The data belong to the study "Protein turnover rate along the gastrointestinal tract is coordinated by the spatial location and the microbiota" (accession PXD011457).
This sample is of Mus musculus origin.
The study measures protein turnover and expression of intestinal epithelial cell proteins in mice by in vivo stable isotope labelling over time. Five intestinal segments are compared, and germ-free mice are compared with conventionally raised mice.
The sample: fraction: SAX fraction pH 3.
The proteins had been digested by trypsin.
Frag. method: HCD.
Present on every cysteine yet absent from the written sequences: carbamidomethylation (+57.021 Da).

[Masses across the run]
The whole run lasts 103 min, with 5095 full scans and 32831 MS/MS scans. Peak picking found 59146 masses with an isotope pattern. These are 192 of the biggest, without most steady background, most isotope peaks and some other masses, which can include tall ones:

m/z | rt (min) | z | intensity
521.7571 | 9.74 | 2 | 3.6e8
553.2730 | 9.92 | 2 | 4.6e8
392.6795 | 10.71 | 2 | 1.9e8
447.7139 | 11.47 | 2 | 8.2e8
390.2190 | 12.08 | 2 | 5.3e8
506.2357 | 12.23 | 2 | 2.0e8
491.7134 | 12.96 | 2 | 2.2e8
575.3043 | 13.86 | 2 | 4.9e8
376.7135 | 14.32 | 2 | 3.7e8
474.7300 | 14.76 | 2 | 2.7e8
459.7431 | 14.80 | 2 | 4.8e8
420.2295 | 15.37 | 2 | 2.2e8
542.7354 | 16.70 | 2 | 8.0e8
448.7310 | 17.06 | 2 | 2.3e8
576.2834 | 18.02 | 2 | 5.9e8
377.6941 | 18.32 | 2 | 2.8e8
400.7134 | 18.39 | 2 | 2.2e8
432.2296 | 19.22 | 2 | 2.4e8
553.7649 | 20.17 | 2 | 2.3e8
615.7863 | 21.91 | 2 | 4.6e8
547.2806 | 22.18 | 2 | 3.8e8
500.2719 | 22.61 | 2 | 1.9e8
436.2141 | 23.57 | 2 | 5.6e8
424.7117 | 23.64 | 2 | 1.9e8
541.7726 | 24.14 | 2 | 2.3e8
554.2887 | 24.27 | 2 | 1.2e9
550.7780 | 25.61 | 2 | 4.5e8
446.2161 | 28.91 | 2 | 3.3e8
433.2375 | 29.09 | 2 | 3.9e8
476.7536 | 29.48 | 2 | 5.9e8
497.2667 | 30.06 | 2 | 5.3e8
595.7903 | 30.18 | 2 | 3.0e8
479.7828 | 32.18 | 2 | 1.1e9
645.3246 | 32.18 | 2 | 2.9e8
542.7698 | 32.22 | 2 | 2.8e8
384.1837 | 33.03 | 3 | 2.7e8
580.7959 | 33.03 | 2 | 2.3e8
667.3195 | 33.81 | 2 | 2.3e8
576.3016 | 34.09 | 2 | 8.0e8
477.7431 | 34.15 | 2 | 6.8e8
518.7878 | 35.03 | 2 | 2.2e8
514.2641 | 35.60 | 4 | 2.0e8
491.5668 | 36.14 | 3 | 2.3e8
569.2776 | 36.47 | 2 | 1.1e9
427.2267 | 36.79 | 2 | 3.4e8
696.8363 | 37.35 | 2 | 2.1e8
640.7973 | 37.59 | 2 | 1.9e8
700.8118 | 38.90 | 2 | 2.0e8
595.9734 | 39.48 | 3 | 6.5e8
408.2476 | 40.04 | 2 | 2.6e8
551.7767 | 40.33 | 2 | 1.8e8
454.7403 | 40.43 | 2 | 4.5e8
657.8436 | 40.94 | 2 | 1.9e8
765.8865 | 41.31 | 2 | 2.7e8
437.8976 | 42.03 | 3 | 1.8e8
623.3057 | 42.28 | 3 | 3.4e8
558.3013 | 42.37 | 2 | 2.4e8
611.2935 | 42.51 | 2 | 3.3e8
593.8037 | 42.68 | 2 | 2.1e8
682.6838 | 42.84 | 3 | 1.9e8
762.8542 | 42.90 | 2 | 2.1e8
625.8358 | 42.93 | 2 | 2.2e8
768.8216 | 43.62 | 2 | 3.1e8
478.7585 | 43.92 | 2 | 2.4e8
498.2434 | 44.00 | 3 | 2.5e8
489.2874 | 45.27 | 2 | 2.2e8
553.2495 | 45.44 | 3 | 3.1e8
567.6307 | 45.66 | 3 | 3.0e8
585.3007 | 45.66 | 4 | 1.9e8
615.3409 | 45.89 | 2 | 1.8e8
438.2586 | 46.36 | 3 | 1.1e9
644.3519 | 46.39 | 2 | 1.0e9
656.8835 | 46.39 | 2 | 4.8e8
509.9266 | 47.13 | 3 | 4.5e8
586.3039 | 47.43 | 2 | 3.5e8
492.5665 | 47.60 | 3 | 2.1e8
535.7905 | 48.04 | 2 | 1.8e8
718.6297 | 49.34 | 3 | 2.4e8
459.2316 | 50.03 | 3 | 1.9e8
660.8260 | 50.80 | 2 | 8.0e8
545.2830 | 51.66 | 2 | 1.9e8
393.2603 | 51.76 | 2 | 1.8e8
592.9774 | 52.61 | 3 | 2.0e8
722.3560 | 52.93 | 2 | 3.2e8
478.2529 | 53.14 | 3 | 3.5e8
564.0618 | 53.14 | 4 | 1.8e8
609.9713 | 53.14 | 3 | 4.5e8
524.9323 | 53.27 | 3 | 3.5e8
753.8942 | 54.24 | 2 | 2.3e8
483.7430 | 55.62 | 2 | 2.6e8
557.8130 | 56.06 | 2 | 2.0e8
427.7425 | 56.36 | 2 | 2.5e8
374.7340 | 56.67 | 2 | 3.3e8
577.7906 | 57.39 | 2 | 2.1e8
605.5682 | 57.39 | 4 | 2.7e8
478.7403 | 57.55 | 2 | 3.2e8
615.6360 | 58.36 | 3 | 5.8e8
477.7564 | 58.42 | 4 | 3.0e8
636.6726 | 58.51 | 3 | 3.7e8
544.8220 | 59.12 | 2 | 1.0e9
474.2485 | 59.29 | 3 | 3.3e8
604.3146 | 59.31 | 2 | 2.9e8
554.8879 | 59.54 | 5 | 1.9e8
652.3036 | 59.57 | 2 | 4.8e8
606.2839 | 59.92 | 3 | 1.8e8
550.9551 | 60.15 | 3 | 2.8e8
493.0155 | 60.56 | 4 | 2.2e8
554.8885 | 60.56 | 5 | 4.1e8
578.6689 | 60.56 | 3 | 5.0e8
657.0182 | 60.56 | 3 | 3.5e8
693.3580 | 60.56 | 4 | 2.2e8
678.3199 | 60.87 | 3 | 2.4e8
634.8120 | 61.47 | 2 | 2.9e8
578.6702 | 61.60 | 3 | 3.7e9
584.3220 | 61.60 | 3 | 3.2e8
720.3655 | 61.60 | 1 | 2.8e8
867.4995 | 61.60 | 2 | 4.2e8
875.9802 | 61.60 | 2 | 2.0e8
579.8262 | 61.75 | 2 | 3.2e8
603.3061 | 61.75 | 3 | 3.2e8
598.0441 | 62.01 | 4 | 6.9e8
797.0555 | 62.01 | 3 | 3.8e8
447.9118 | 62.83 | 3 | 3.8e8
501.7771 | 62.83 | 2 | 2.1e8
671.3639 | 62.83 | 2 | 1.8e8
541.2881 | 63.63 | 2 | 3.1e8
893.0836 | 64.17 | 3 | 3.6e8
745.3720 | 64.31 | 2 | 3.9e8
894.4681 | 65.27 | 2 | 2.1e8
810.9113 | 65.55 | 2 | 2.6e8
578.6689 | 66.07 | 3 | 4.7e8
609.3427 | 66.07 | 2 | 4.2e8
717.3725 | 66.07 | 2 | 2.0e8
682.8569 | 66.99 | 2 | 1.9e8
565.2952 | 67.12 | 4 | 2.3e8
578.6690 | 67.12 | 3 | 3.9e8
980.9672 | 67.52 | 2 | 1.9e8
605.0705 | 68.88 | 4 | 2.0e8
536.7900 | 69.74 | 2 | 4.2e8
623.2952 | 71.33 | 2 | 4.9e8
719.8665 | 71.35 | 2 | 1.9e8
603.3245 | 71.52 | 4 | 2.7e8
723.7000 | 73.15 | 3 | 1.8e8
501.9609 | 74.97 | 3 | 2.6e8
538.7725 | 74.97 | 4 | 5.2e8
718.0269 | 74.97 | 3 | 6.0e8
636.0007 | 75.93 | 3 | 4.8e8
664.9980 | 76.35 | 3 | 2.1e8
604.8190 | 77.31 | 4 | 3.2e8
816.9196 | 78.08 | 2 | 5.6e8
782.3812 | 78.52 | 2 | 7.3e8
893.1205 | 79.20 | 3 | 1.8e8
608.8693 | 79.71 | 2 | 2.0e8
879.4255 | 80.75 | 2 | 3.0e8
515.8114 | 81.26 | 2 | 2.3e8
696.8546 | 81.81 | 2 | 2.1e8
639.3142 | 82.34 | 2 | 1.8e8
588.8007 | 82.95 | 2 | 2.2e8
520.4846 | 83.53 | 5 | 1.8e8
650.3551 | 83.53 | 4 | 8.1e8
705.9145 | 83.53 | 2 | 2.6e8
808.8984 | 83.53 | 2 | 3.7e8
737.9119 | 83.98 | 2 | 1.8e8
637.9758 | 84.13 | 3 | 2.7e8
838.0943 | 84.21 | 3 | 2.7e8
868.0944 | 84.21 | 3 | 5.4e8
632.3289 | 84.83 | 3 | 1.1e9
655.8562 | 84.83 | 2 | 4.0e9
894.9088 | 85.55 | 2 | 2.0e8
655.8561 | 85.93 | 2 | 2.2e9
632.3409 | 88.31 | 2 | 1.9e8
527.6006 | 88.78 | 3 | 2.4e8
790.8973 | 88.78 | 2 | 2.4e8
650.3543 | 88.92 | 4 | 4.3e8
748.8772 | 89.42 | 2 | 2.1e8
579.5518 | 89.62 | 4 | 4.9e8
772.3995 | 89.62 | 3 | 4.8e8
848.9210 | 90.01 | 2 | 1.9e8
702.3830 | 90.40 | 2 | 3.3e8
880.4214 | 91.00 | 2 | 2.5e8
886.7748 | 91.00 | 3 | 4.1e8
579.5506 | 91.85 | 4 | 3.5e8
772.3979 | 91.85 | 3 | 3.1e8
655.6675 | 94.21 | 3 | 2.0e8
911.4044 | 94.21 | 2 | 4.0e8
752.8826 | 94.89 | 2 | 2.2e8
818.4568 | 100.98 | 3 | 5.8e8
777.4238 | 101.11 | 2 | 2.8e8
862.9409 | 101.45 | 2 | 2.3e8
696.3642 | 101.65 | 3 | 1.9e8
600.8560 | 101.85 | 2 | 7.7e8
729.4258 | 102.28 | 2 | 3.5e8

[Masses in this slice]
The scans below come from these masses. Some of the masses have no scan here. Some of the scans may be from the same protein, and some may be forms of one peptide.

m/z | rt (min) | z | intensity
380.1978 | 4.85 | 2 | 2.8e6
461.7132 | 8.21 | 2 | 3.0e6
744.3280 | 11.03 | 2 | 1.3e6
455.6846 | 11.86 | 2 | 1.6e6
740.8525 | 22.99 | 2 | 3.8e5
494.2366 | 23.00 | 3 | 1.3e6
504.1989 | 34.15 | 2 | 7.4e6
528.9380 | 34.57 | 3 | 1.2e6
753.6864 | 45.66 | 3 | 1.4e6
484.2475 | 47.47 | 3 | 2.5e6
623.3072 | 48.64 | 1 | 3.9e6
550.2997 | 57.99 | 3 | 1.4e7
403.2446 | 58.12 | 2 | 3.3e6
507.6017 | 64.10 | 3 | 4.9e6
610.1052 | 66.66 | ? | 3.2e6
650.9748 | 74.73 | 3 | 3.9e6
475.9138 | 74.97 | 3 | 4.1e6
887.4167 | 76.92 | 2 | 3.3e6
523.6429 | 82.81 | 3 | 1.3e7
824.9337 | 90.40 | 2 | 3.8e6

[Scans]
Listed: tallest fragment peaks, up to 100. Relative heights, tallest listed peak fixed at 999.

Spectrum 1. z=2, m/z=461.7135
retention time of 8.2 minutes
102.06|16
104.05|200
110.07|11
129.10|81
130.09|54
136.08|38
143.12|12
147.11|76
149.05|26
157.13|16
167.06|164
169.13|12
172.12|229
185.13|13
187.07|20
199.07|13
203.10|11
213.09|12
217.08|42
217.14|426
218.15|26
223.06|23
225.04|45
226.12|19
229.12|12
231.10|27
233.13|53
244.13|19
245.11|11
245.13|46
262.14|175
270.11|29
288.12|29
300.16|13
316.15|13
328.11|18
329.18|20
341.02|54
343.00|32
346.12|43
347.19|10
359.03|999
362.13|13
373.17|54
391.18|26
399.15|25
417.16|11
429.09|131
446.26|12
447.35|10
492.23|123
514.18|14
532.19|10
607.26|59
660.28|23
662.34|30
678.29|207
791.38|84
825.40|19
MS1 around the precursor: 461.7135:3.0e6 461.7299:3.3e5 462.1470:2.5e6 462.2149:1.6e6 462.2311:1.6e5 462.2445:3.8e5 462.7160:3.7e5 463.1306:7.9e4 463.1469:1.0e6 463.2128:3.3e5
Ion assignments: 147.11 (y1 +K) | 262.14 (y2 +D) | 391.18 (y3 +E) | 492.23 (y4 +T) | 607.26 (y5 +D) | 678.29 (y6 +A) | 791.38 (y7 +L) | 245.13 (b2 +ML) | 129.10 (y1-H2O) | 130.09 (y1-NH3) | 244.13 (y2-H2O) | 245.11 (y2-NH3) | 373.17 (y3-H2O) | 660.28 (y6-H2O) | 217.14 (a2) | 270.11 (internal ADT-H2O) | 288.12 (internal ADT) | 300.16 (internal LAD) | 328.11 (internal DTE-H2O) | 346.12 (internal DTE) | 417.16 (internal ADTE) | 102.06 (E immonium) | 104.05 (M immonium)
Match: MLADTEDK
Probability: 0.99
Protein: CAP-Gly domain-containing linker protein 1 (Clip1, Q922J3)
Probably mixed in: PYSEVEAK, 2+, precursor 461.73. Ions: 218.15 (y2) | 347.19 (y3) | 446.26 (y4) | 662.34 (y6) | 825.40 (y7)

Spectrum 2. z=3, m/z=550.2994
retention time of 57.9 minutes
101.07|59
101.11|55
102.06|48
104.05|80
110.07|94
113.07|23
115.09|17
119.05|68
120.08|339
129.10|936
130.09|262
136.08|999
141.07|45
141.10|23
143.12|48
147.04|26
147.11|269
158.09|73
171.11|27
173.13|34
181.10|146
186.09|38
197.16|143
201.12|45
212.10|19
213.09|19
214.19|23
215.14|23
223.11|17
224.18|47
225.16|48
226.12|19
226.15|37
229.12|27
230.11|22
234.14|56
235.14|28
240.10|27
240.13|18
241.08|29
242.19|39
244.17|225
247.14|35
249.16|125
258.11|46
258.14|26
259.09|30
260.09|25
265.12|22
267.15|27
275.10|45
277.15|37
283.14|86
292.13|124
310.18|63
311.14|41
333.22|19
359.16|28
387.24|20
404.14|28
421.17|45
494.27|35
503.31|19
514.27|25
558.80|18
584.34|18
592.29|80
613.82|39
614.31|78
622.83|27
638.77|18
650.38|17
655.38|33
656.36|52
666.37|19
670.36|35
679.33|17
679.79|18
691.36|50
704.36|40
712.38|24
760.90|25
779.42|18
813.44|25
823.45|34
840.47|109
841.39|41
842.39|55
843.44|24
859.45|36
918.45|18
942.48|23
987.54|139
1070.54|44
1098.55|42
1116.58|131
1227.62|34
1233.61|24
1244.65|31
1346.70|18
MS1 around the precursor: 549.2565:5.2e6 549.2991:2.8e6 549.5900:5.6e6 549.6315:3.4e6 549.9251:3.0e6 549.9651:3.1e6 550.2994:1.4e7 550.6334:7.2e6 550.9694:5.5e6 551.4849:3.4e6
Ion assignments: 147.11 (y1 +K) | 310.18 (y2 +Y) | 514.27 (y4 +GF) | 670.36 (y5 +R) | 840.47 (y7 +GI) | 987.54 (y8 +F) | 494.27 (y8^2+) | 1116.58 (y9 +E) | 558.80 (y9^2+) | 1244.65 (y10 +Q) | 622.83 (y10^2+) | 704.36 (y11^2+ +Y) | 760.90 (y12^2+ +L) | 242.19 (b2 +KL) | 129.10 (y1-H2O) | 130.09 (y1-NH3) | 823.45 (y7-NH3) | 1227.62 (y10-NH3) | 613.82 (y10-H2O^2+) | 614.31 (y10-NH3^2+) | 224.18 (b2-H2O) | 225.16 (b2-NH3) | 387.24 (b3-H2O) | 101.11 (a1) | 214.19 (a2) | 143.12 (internal GI-CO) | 171.11 (internal GI) | 230.11 (internal QE-CO) | 240.10 (internal QE-H2O) | 249.16 (internal LY-CO) | 258.11 (internal QE) | 277.15 (internal LY) | 283.14 (internal FY-CO) | 292.13 (internal YQ) | 311.14 (internal FY) | 421.17 (internal YQE) | 101.07 (Q immonium) | 102.06 (E immonium) | 120.08 (F immonium) | 136.08 (Y immonium)
Match: KLYQEFGIRGFYK
Probability: 0.99
Protein: Mitochondrial carnitine/acylcarnitine carrier protein (Slc25a20, Q9Z2Z6)

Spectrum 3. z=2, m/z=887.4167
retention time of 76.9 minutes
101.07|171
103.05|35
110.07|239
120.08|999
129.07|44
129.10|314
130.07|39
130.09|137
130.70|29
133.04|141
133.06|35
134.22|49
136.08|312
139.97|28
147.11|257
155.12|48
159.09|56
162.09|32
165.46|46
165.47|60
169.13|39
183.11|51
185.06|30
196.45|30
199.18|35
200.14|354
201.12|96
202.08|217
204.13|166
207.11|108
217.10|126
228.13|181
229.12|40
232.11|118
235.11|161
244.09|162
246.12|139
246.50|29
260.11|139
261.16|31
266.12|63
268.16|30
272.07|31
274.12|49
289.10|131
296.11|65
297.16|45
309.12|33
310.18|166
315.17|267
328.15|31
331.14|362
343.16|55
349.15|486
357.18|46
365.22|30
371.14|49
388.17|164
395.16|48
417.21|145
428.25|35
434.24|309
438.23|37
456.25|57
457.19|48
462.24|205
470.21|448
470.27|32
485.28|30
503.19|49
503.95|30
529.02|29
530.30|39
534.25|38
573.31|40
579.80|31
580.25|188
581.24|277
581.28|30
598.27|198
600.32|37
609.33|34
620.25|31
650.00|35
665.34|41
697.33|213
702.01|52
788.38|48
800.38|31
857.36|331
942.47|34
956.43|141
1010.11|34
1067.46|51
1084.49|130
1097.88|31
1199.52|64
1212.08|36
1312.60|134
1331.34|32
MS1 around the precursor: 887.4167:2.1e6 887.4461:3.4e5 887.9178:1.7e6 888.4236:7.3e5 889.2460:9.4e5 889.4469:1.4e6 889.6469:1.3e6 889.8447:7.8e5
Ion assignments: 147.11 (y1 +K) | 310.18 (y2 +Y) | 470.21 (y3 +C) | 598.27 (y4 +Q) | 697.33 (y5 +V) | 857.36 (y6 +C) | 956.43 (y7 +V) | 1084.49 (y8 +Q) | 1199.52 (y9 +D) | 1312.60 (y10 +L) | 235.11 (b2 +FS) | 349.15 (b3 +N) | 462.24 (b4 +I) | 129.10 (y1-H2O) | 130.09 (y1-NH3) | 580.25 (y4-H2O) | 581.24 (y4-NH3) | 1067.46 (y8-NH3) | 217.10 (b2-H2O) | 331.14 (b3-H2O) | 207.11 (a2) | 434.24 (a4) | 200.14 (internal NI-CO) | 201.12 (internal LD-CO) | 202.08 (internal SN) | 228.13 (internal NI) | 229.12 (internal LD) | 232.11 (internal VC-CO) | 244.09 (internal DQ) | 260.11 (internal VC) | 289.10 (internal QC) | 297.16 (internal SNI-H2O) | 315.17 (internal SNI) | 343.16 (internal DQV) | 357.18 (internal LDQ) | 388.17 (internal QVC) | 428.25 (internal SNIL) | 456.25 (internal NILD) | 503.19 (internal DQVC) | 101.07 (Q immonium) | 120.08 (F immonium) | 133.04 (C(cam) immonium) | 136.08 (Y immonium)
Match: FSNILDQVCVQCYK
Probability: 0.99
Protein: Terminal uridylyltransferase 7 (Tut7, Q5BLK4)

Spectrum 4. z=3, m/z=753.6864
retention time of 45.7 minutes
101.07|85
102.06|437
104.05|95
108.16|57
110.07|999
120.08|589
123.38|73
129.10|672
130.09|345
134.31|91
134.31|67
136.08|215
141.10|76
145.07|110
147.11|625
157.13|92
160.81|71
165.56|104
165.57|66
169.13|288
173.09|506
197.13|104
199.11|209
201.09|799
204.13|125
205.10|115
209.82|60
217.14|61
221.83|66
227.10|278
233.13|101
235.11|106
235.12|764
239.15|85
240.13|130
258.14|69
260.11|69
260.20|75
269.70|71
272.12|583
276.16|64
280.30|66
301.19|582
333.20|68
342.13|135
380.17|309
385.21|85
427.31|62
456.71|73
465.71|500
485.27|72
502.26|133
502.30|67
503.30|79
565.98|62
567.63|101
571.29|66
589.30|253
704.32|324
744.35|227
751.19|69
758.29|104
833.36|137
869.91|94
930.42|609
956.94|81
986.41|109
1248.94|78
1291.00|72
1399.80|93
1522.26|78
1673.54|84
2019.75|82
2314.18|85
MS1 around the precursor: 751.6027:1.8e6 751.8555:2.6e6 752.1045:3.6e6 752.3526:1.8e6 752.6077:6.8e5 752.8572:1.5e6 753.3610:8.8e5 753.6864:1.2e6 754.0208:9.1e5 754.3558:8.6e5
Ion assignments: 147.11 (y1 +K) | 204.13 (y2 +G) | 301.19 (y3 +P) | 502.26 (y6 +GGS) | 589.30 (y7 +S) | 704.32 (y8 +D) | 833.36 (y9 +E) | 930.42 (y10 +P) | 465.71 (y10^2+) | 201.09 (b2 +AE) | 272.12 (b3 +A) | 385.21 (b4 +L) | 129.10 (y1-H2O) | 130.09 (y1-NH3) | 571.29 (y7-H2O) | 456.71 (y10-H2O^2+) | 173.09 (a2) | 342.13 (internal PED) | 485.27 (internal QKLD) | 101.07 (Q immonium) | 102.06 (E immonium) | 104.05 (M immonium)
Match: AEALMQKLDEAEPEDSGGSPGK
Probability: 0.99
Protein: Cholesin (Chlsn, Q9CXL3)

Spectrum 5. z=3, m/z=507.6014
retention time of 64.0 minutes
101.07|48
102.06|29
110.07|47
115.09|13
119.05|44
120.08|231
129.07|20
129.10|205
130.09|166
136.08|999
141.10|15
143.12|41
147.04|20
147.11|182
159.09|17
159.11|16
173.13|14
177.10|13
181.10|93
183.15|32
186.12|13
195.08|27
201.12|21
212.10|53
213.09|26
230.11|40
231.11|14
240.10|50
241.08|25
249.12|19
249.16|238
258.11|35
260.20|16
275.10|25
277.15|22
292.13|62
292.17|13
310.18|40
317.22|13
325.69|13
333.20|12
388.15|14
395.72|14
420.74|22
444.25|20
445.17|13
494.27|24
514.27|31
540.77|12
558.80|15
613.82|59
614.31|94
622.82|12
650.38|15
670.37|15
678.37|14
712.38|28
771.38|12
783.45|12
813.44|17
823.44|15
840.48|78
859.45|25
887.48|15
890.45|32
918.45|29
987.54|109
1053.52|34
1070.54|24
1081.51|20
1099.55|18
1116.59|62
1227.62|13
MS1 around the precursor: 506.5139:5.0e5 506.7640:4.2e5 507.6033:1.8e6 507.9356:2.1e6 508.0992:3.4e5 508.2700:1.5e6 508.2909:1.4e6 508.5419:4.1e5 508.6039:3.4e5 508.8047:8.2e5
Against scan 2, this peptide measures about 128.09 Da lighter. Recurring here: scan 2's y4, y5, y7, y8, y8^2+, y9, y9^2+ and y10^2+.
Ion assignments: 147.11 (y1 +K) | 310.18 (y2 +Y) | 514.27 (y4 +GF) | 670.37 (y5 +R) | 783.45 (y6 +I) | 840.48 (y7 +G) | 420.74 (y7^2+) | 987.54 (y8 +F) | 494.27 (y8^2+) | 1116.59 (y9 +E) | 558.80 (y9^2+) | 622.82 (y10^2+ +Q) | 277.15 (b2 +LY) | 129.10 (y1-H2O) | 130.09 (y1-NH3) | 292.17 (y2-H2O) | 249.12 (y4-NH3^2+) | 823.44 (y7-NH3) | 1099.55 (y9-NH3) | 1227.62 (y10-NH3) | 613.82 (y10-H2O^2+) | 614.31 (y10-NH3^2+) | 249.16 (a2) | 230.11 (internal QE-CO) | 240.10 (internal QE-H2O) | 258.11 (internal QE) | 292.13 (internal YQ) | 101.07 (Q immonium) | 102.06 (E immonium) | 120.08 (F immonium) | 136.08 (Y immonium)
Match: LYQEFGIRGFYK
Probability: 0.99
Protein: Mitochondrial carnitine/acylcarnitine carrier protein (Slc25a20, Q9Z2Z6)

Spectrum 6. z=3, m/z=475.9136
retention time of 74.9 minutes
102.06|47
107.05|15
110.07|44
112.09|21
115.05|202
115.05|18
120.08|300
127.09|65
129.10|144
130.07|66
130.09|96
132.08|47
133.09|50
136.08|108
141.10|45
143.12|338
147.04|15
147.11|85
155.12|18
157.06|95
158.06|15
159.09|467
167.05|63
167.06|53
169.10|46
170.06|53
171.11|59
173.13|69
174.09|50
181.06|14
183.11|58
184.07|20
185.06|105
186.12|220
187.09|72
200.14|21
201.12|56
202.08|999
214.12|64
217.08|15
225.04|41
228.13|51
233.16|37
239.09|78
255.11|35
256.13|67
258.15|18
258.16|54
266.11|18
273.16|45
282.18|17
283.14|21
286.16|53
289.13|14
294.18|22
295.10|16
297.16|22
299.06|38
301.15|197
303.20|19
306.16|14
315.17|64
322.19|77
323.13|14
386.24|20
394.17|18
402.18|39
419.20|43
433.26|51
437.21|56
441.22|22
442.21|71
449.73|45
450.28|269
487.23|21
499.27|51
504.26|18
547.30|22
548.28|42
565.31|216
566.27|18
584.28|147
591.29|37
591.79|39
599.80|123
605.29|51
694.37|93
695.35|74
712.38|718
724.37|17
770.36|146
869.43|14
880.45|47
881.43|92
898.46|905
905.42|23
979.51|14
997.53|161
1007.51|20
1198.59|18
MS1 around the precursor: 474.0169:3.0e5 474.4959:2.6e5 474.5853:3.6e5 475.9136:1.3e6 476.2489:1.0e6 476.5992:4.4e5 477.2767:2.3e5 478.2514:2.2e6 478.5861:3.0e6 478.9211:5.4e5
Ion assignments: 147.11 (y1 +K) | 294.18 (y2 +F) | 450.28 (y3 +R) | 565.31 (y4 +D) | 712.38 (y5 +F) | 898.46 (y6 +W) | 449.73 (y6^2+) | 997.53 (y7 +V) | 499.27 (y7^2+) | 1198.59 (y9 +SN) | 599.80 (y9^2+) | 115.05 (b2 +GG) | 228.13 (b3 +L) | 315.17 (b4 +S) | 129.10 (y1-H2O) | 130.09 (y1-NH3) | 433.26 (y3-NH3) | 547.30 (y4-H2O) | 548.28 (y4-NH3) | 694.37 (y5-H2O) | 695.35 (y5-NH3) | 880.45 (y6-H2O) | 881.43 (y6-NH3) | 441.22 (y6-NH3^2+) | 979.51 (y7-H2O) | 591.29 (y9-NH3^2+) | 297.16 (b4-H2O) | 200.14 (a3) | 143.12 (internal GL-CO) | 171.11 (internal GL) | 173.13 (internal LS-CO) | 174.09 (internal SN-CO) | 183.11 (internal LS-H2O) | 184.07 (internal SN-H2O) | 186.12 (internal NV-CO) | 201.12 (internal LS) | 202.08 (internal SN) | 214.12 (internal NV) | 258.15 (internal GLS) | 258.16 (internal VW-CO) | 283.14 (internal SNV-H2O) | 286.16 (internal VW) | 301.15 (internal SNV) | 419.20 (internal FDR) | 487.23 (internal SNVW) | 566.27 (internal FDRF) | 605.29 (internal WFDR) | 112.09 (R-NH3 immonium) | 120.08 (F immonium) | 159.09 (W immonium) | 591.79 (y9-NH3^2+ M+1)
Match: GGLSNVWFDRFK
Probability: 0.99
Protein: Lysophospholipase-like protein 1 (Lyplal1, Q3UFF7)

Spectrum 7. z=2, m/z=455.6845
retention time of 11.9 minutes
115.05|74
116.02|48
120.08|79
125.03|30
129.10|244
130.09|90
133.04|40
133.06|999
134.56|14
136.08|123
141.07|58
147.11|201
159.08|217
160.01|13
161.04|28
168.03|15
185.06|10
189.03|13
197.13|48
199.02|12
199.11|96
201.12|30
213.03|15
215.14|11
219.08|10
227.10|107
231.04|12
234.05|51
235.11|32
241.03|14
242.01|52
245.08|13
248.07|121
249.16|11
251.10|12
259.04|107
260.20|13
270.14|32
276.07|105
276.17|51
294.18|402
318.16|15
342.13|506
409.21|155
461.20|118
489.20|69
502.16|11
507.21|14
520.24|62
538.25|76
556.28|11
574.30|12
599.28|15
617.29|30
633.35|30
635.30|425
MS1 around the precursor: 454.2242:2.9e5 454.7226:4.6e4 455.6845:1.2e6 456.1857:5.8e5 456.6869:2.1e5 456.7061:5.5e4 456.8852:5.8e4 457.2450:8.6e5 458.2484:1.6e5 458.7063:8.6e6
Ion assignments: 147.11 (y1 +K) | 294.18 (y2 +F) | 409.21 (y3 +D) | 538.25 (y4 +E) | 635.30 (y5 +P) | 318.16 (y5^2+) | 276.07 (b2 +DC) | 502.16 (b4 +PE) | 129.10 (y1-H2O) | 130.09 (y1-NH3) | 276.17 (y2-H2O) | 520.24 (y4-H2O) | 617.29 (y5-H2O) | 248.07 (a2) | 342.13 (internal PED) | 489.20 (internal PEDF) | 120.08 (F immonium) | 133.04 (C(cam) immonium)
Match: DCPEDFK
Probability: 0.99
Protein: Terminal uridylyltransferase 7 (Tut7, Q5BLK4)

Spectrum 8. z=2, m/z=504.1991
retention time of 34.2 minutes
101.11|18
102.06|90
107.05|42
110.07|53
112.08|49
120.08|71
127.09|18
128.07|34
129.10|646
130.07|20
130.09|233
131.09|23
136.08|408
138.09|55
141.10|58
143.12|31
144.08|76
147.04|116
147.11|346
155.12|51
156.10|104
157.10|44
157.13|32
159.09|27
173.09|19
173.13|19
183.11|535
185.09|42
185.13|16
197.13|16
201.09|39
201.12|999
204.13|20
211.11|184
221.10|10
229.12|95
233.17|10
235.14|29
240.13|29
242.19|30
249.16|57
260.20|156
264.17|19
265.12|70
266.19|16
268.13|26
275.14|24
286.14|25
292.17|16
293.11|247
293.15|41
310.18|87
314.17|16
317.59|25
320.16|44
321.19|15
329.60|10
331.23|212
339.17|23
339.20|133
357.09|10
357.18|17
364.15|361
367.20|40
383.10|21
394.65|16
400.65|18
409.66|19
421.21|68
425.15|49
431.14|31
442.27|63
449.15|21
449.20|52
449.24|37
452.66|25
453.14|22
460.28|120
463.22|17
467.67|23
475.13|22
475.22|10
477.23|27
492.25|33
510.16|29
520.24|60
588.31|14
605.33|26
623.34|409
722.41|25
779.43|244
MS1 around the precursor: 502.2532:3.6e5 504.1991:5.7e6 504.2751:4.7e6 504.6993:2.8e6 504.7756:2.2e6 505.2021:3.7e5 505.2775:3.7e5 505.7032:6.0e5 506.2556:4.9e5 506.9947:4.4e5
Ion assignments: -
Match: unidentified
Part of the spectrum fits: EVGVYEALK, 2+, precursor 504.27. Ions: 147.11 (y1) | 229.12 (b2) | 260.20 (y2) | 286.14 (b3) | 331.23 (y3) | 460.28 (y4) | 623.34 (y5) | 722.41 (y6) | 779.43 (y7)

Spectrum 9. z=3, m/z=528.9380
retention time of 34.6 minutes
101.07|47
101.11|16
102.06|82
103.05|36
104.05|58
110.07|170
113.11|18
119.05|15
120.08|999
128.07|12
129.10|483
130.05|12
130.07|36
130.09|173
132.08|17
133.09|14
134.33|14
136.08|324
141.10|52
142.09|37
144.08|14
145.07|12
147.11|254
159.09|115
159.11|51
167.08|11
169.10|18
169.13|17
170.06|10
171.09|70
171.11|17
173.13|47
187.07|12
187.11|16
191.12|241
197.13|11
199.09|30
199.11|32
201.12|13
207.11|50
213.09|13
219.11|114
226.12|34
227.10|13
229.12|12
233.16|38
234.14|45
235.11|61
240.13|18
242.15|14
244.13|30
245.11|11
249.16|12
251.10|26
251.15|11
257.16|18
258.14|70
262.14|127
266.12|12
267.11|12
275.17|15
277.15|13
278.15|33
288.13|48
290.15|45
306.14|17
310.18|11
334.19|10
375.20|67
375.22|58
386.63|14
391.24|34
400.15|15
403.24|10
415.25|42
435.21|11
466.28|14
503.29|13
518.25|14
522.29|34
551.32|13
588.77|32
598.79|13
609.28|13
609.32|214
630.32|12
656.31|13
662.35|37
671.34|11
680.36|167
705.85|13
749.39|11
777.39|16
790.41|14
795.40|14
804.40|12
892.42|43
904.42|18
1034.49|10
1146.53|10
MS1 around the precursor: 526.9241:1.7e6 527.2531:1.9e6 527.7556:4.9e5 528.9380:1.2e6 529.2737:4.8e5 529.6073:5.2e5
Ion assignments: 147.11 (y1 +K) | 275.17 (y2 +Q) | 551.32 (y4 +YL) | 680.36 (y5 +E) | 749.39 (y11^2+) | 630.32 (b5) | 777.39 (b6 +F) | 1034.49 (b8 +QE) | 129.10 (y1-H2O) | 130.09 (y1-NH3) | 257.16 (y2-H2O) | 258.14 (y2-NH3) | 662.35 (y5-H2O) | 790.41 (y6-H2O) | 199.11 (b2-NH3) | 101.07 (Q immonium) | 101.11 (K immonium) | 102.06 (E immonium) | 120.08 (F immonium) | 136.08 (Y immonium)
Match: SKREEFQEYLQK
Probability: 0.95
Protein: Sorting nexin-14 (Snx14, Q8BHY8)

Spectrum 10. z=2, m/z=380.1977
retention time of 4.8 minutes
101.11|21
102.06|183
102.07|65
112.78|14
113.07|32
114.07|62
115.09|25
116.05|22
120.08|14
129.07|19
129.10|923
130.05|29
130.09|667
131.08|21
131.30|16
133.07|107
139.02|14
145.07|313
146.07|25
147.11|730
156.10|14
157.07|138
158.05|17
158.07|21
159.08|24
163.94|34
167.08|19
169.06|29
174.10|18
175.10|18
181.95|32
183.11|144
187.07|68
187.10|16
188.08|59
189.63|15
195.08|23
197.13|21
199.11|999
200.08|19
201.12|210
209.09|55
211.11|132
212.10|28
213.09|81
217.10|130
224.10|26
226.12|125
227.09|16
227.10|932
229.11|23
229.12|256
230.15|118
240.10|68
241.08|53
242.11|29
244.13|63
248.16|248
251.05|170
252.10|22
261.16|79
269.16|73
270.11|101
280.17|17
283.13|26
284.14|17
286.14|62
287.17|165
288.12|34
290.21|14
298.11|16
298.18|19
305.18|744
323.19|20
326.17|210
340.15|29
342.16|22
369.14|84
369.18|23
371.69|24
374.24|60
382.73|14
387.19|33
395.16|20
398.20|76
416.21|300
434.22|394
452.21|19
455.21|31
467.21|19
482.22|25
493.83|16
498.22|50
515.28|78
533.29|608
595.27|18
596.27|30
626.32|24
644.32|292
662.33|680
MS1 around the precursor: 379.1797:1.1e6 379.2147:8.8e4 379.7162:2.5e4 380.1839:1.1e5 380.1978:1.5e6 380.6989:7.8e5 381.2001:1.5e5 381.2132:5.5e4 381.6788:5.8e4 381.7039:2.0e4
Ion assignments: -
Match: no reliable match

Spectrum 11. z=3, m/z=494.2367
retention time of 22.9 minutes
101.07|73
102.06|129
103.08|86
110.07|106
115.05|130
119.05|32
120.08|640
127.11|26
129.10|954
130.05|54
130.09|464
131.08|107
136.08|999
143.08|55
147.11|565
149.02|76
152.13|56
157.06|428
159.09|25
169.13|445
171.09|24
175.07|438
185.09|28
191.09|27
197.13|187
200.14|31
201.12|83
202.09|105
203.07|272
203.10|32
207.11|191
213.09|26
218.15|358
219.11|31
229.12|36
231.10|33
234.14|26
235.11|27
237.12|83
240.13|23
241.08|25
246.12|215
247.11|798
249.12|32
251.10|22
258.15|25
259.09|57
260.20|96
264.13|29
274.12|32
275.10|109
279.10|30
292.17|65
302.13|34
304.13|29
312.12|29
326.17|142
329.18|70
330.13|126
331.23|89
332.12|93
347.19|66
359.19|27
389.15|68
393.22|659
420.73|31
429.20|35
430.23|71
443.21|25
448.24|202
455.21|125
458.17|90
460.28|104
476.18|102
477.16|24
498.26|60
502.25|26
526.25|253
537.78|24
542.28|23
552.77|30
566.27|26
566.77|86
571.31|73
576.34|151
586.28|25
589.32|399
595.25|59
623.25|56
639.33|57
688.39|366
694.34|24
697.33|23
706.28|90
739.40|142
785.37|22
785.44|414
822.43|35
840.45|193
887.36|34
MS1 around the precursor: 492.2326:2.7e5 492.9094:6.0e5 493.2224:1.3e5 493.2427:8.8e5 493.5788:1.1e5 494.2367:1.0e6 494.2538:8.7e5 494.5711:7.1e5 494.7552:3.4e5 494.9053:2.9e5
Ion assignments: 147.11 (y1 +K) | 218.15 (y2 +A) | 347.19 (y3 +E) | 448.24 (y4 +T) | 576.34 (y5 +K) | 739.40 (y6 +Y) | 840.45 (y7 +T) | 420.73 (y7^2+) | 537.78 (y9^2+ +SF) | 129.10 (y1-H2O) | 130.09 (y1-NH3) | 200.14 (y2-H2O) | 201.12 (y2-NH3) | 329.18 (y3-H2O) | 430.23 (y4-H2O) | 822.43 (y7-H2O) | 586.28 (y10-H2O^2+) | 274.12 (b2-H2O) | 275.10 (b2-NH3) | 389.15 (b3-H2O) | 476.18 (b4-H2O) | 477.16 (b4-NH3) | 623.25 (b5-H2O) | 887.36 (b7-H2O) | 101.07 (a1) | 264.13 (a2) | 302.13 (internal TEA) | 359.19 (internal KTE) | 102.06 (E immonium) | 120.08 (F immonium) | 136.08 (Y immonium)
Match: QYDSFTYKTEAK
Probability: 0.99
Protein: Transmembrane emp24 domain-containing protein 3 (Tmed3, Q78IS1)
Probably mixed in: SDPVEEAIK, 2+, precursor 494.25. Ions: 203.07 (b2) | 260.20 (y2) | 331.23 (y3) | 460.28 (y4) | 589.32 (y5) | 688.39 (y6) | 785.44 (y7)

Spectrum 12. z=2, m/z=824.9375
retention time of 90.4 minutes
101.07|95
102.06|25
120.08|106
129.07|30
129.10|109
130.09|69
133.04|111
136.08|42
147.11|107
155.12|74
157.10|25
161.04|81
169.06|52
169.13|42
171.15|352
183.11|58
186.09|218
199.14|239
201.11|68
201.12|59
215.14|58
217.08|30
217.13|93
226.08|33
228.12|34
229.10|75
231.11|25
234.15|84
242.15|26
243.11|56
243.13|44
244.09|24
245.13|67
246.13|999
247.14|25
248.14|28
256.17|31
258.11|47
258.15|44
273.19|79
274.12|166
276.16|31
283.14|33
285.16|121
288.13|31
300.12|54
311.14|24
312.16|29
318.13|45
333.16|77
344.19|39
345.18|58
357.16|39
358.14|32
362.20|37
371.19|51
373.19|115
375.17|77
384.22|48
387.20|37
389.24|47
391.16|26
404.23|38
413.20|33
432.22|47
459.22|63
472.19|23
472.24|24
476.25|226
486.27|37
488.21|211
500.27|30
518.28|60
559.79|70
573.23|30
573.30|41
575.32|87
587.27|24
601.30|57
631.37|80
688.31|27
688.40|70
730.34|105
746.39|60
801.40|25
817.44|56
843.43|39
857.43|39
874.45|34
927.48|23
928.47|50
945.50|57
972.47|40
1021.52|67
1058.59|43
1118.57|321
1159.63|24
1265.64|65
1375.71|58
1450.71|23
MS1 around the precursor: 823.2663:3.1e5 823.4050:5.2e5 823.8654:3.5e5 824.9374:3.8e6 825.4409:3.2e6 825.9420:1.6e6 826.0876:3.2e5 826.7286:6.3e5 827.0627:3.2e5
Ion assignments: 147.11 (y1 +K) | 276.16 (y2 +E) | 389.24 (y3 +L) | 518.28 (y4 +E) | 631.37 (y5 +I) | 746.39 (y6 +D) | 874.45 (y7 +Q) | 1021.52 (y8 +F) | 1118.57 (y9 +P) | 559.79 (y9^2+) | 1265.64 (y10 +F) | 1450.71 (y12 +GQ) | 199.14 (b2 +VV) | 256.17 (b3 +G) | 384.22 (b4 +Q) | 129.10 (y1-H2O) | 130.09 (y1-NH3) | 258.15 (y2-H2O) | 500.27 (y4-H2O) | 857.43 (y7-NH3) | 171.15 (a2) | 285.16 (internal VGQ) | 333.16 (internal GQF) | 373.19 (internal QFP) | 391.16 (internal FQD) | 432.22 (internal VGQF) | 488.21 (internal PFQD) | 601.30 (internal PFQDI) | 730.34 (internal PFQDIE) | 101.07 (Q immonium) | 102.06 (E immonium) | 120.08 (F immonium)
Match: VVGQFPFQDIELEK
Probability: 0.90
Protein: Exocyst complex component 6B (Exoc6b, A6H5Z3)

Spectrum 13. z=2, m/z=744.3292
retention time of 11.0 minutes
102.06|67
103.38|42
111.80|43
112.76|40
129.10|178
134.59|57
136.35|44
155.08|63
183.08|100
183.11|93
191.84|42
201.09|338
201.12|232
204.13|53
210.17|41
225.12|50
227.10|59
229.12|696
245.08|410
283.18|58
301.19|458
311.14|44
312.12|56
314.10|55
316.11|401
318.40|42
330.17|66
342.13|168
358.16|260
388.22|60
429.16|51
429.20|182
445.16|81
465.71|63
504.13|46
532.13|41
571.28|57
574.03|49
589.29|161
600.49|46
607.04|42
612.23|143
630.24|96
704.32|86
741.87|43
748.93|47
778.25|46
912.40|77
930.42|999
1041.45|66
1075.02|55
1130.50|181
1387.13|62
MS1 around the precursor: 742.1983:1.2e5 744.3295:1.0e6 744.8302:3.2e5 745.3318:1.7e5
Against scan 4, the neutral mass is about 771.39 Da lighter. The peaks in common include scan 4's y2, y3, y7, y8, y10 and y10^2+.
Ion assignments: 204.13 (y2 +GK) | 301.19 (y3 +P) | 388.22 (y4 +S) | 589.29 (y7 +SGG) | 704.32 (y8 +D) | 930.42 (y10 +PE) | 465.71 (y10^2+) | 1130.50 (y12 +AE) | 229.12 (b2 +LD) | 358.16 (b3 +E) | 429.20 (b4 +A) | 129.10 (y1-H2O) | 283.18 (y3-H2O) | 912.40 (y10-H2O) | 1041.45 (y11-H2O) | 201.12 (a2) | 330.17 (a3) | 155.08 (internal PG) | 183.08 (internal EA-H2O) | 201.09 (internal EA) | 227.10 (internal EP) | 245.08 (internal DE) | 316.11 (internal DEA) | 342.13 (internal PED) | 429.16 (internal PEDS) | 445.16 (internal DEAE) | 102.06 (E immonium)
Match: LDEAEPEDSGGSPGK
Probability: 0.99
Protein: Cholesin (Chlsn, Q9CXL3)

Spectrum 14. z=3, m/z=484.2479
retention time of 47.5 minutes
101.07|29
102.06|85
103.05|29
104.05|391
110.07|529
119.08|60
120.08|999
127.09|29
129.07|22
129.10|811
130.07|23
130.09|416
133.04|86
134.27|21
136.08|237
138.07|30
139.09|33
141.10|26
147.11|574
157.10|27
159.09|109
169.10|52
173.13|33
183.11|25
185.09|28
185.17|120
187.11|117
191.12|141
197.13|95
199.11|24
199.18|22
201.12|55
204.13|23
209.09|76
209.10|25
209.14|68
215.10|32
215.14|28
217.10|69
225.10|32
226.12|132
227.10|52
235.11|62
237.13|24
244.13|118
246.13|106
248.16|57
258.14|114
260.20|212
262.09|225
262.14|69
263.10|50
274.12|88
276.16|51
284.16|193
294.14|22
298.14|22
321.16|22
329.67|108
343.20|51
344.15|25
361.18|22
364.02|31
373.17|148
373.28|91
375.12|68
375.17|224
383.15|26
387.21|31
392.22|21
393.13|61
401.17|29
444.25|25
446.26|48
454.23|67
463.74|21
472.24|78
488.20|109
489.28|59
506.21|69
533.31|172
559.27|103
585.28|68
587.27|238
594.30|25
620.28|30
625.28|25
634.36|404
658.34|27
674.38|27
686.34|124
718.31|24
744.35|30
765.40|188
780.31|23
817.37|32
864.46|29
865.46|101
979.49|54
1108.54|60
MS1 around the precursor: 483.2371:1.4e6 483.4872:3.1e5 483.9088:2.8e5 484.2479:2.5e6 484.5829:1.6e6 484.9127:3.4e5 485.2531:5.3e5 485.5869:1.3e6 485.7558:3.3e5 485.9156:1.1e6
Ion assignments: 147.11 (y1 +K) | 260.20 (y2 +I) | 373.28 (y3 +L) | 533.31 (y4 +C) | 634.36 (y5 +T) | 765.40 (y6 +M) | 979.49 (y8 +DV) | 1108.54 (y9 +E) | 215.10 (b2 +VD) | 343.20 (b3 +K) | 472.24 (b4 +E) | 587.27 (b5 +D) | 294.14 (b5^2+) | 686.34 (b6 +V) | 817.37 (b7 +M) | 129.10 (y1-H2O) | 130.09 (y1-NH3) | 454.23 (b4-H2O) | 187.11 (a2) | 444.25 (a4) | 559.27 (a5) | 658.34 (a6) | 344.15 (internal EDV) | 373.17 (internal DKE) | 375.12 (internal MTC-H2O) | 375.17 (internal TCL) | 387.21 (internal CLI) | 393.13 (internal MTC) | 488.20 (internal DKED) | 506.21 (internal MTCL) | 102.06 (E immonium) | 104.05 (M immonium) | 133.04 (C(cam) immonium)
Match: VDKEDVMTCLIK
Probability: 0.99
Protein: 4'-phosphopantetheine phosphatase (Pank4, Q80YV4)

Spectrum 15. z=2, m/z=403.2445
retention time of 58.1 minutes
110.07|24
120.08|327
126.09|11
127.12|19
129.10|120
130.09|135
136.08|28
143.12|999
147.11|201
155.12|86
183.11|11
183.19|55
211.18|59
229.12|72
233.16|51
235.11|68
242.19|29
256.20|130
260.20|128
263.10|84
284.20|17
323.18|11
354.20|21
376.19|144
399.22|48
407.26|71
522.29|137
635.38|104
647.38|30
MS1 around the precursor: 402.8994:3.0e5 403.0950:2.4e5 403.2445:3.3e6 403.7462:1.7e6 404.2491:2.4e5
Ion assignments: -
Match: unknown

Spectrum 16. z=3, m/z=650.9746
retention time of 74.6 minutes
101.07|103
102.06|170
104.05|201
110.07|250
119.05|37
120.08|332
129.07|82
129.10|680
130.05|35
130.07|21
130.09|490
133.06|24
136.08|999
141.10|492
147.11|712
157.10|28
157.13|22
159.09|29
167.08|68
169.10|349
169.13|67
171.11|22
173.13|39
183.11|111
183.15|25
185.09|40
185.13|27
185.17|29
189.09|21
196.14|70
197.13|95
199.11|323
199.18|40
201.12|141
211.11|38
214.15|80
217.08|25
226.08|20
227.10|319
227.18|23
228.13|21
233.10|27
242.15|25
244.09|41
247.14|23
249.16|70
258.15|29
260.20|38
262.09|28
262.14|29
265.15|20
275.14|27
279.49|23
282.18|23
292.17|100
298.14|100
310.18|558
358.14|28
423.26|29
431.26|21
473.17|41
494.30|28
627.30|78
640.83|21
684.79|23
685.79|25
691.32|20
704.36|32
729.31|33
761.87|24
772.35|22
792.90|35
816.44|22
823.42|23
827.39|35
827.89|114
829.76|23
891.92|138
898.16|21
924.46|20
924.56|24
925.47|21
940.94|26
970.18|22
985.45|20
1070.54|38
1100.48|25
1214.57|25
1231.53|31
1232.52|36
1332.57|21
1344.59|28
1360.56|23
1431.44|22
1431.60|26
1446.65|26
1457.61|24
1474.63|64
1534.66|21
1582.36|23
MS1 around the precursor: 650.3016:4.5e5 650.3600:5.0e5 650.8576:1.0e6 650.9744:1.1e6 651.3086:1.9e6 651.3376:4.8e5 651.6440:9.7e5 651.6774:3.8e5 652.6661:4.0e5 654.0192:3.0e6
Ion assignments: 147.11 (y1 +K) | 310.18 (y2 +Y) | 423.26 (y3 +I) | 494.30 (y4 +A) | 704.36 (y11^2+) | 761.87 (y12^2+ +D) | 827.39 (y13^2+ +M) | 891.92 (y14^2+ +E) | 627.30 (y15^3+ +P) | 169.10 (b2 +AP) | 298.14 (b3 +E) | 1457.61 (b12) | 729.31 (b12^2+) | 129.10 (y1-H2O) | 130.09 (y1-NH3) | 292.17 (y2-H2O) | 141.10 (a2) | 157.13 (internal AI-CO) | 185.13 (internal AI) | 189.09 (internal ST) | 199.11 (internal PE-CO) | 227.10 (internal PE) | 233.10 (internal TM) | 244.09 (internal DQ) | 358.14 (internal PEM) | 473.17 (internal PEMD) | 101.07 (Q immonium) | 102.06 (E immonium) | 104.05 (M immonium) | 120.08 (F immonium) | 136.08 (Y immonium)
Match: APEMDQFYRSTMAIYK
Probability: 0.99
Protein: BAR/IMD domain-containing adapter protein 2-like 2 (Baiap2l2, Q80Y61)

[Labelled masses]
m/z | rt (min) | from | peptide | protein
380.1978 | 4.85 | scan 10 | unlabelled | -
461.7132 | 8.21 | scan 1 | MLADTEDK | Clip1
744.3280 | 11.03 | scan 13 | LDEAEPEDSGGSPGK | Chlsn
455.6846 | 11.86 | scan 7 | DCPEDFK | Tut7
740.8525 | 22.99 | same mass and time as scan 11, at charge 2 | QYDSFTYKTEAK | Tmed3
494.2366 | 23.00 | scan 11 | QYDSFTYKTEAK | Tmed3
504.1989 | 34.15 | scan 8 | unlabelled | -
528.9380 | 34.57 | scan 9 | SKREEFQEYLQK | Snx14
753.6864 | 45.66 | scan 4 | AEALMQKLDEAEPEDSGGSPGK | Chlsn
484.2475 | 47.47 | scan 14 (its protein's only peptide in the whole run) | VDKEDVMTCLIK | Pank4 (rests on one peptide)
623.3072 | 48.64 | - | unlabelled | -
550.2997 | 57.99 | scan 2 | KLYQEFGIRGFYK | Slc25a20
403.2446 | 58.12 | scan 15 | unlabelled | -
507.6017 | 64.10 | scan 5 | LYQEFGIRGFYK | Slc25a20
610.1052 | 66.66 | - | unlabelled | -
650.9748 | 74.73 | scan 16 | APEMDQFYRSTMAIYK | Baiap2l2
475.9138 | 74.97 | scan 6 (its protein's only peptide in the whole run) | GGLSNVWFDRFK | Lyplal1 (rests on one peptide)
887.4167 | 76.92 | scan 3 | FSNILDQVCVQCYK | Tut7
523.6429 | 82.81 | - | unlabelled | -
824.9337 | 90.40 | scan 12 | VVGQFPFQDIELEK | Exoc6b

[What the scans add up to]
- Scans 2 and 5: 2 peptides of Mitochondrial carnitine/acylcarnitine carrier protein (Slc25a20, Q9Z2Z6). These scans cover residues 158-170 of its 301 residues.
- Scans 3 and 7: 2 peptides of Terminal uridylyltransferase 7 (Tut7, Q5BLK4). These scans cover residues 973-979 and 993-1006 of its 1491 residues.
- Scans 4 and 13: 2 peptides of Cholesin (Chlsn, Q9CXL3). These scans cover residues 162-183 of its 195 residues.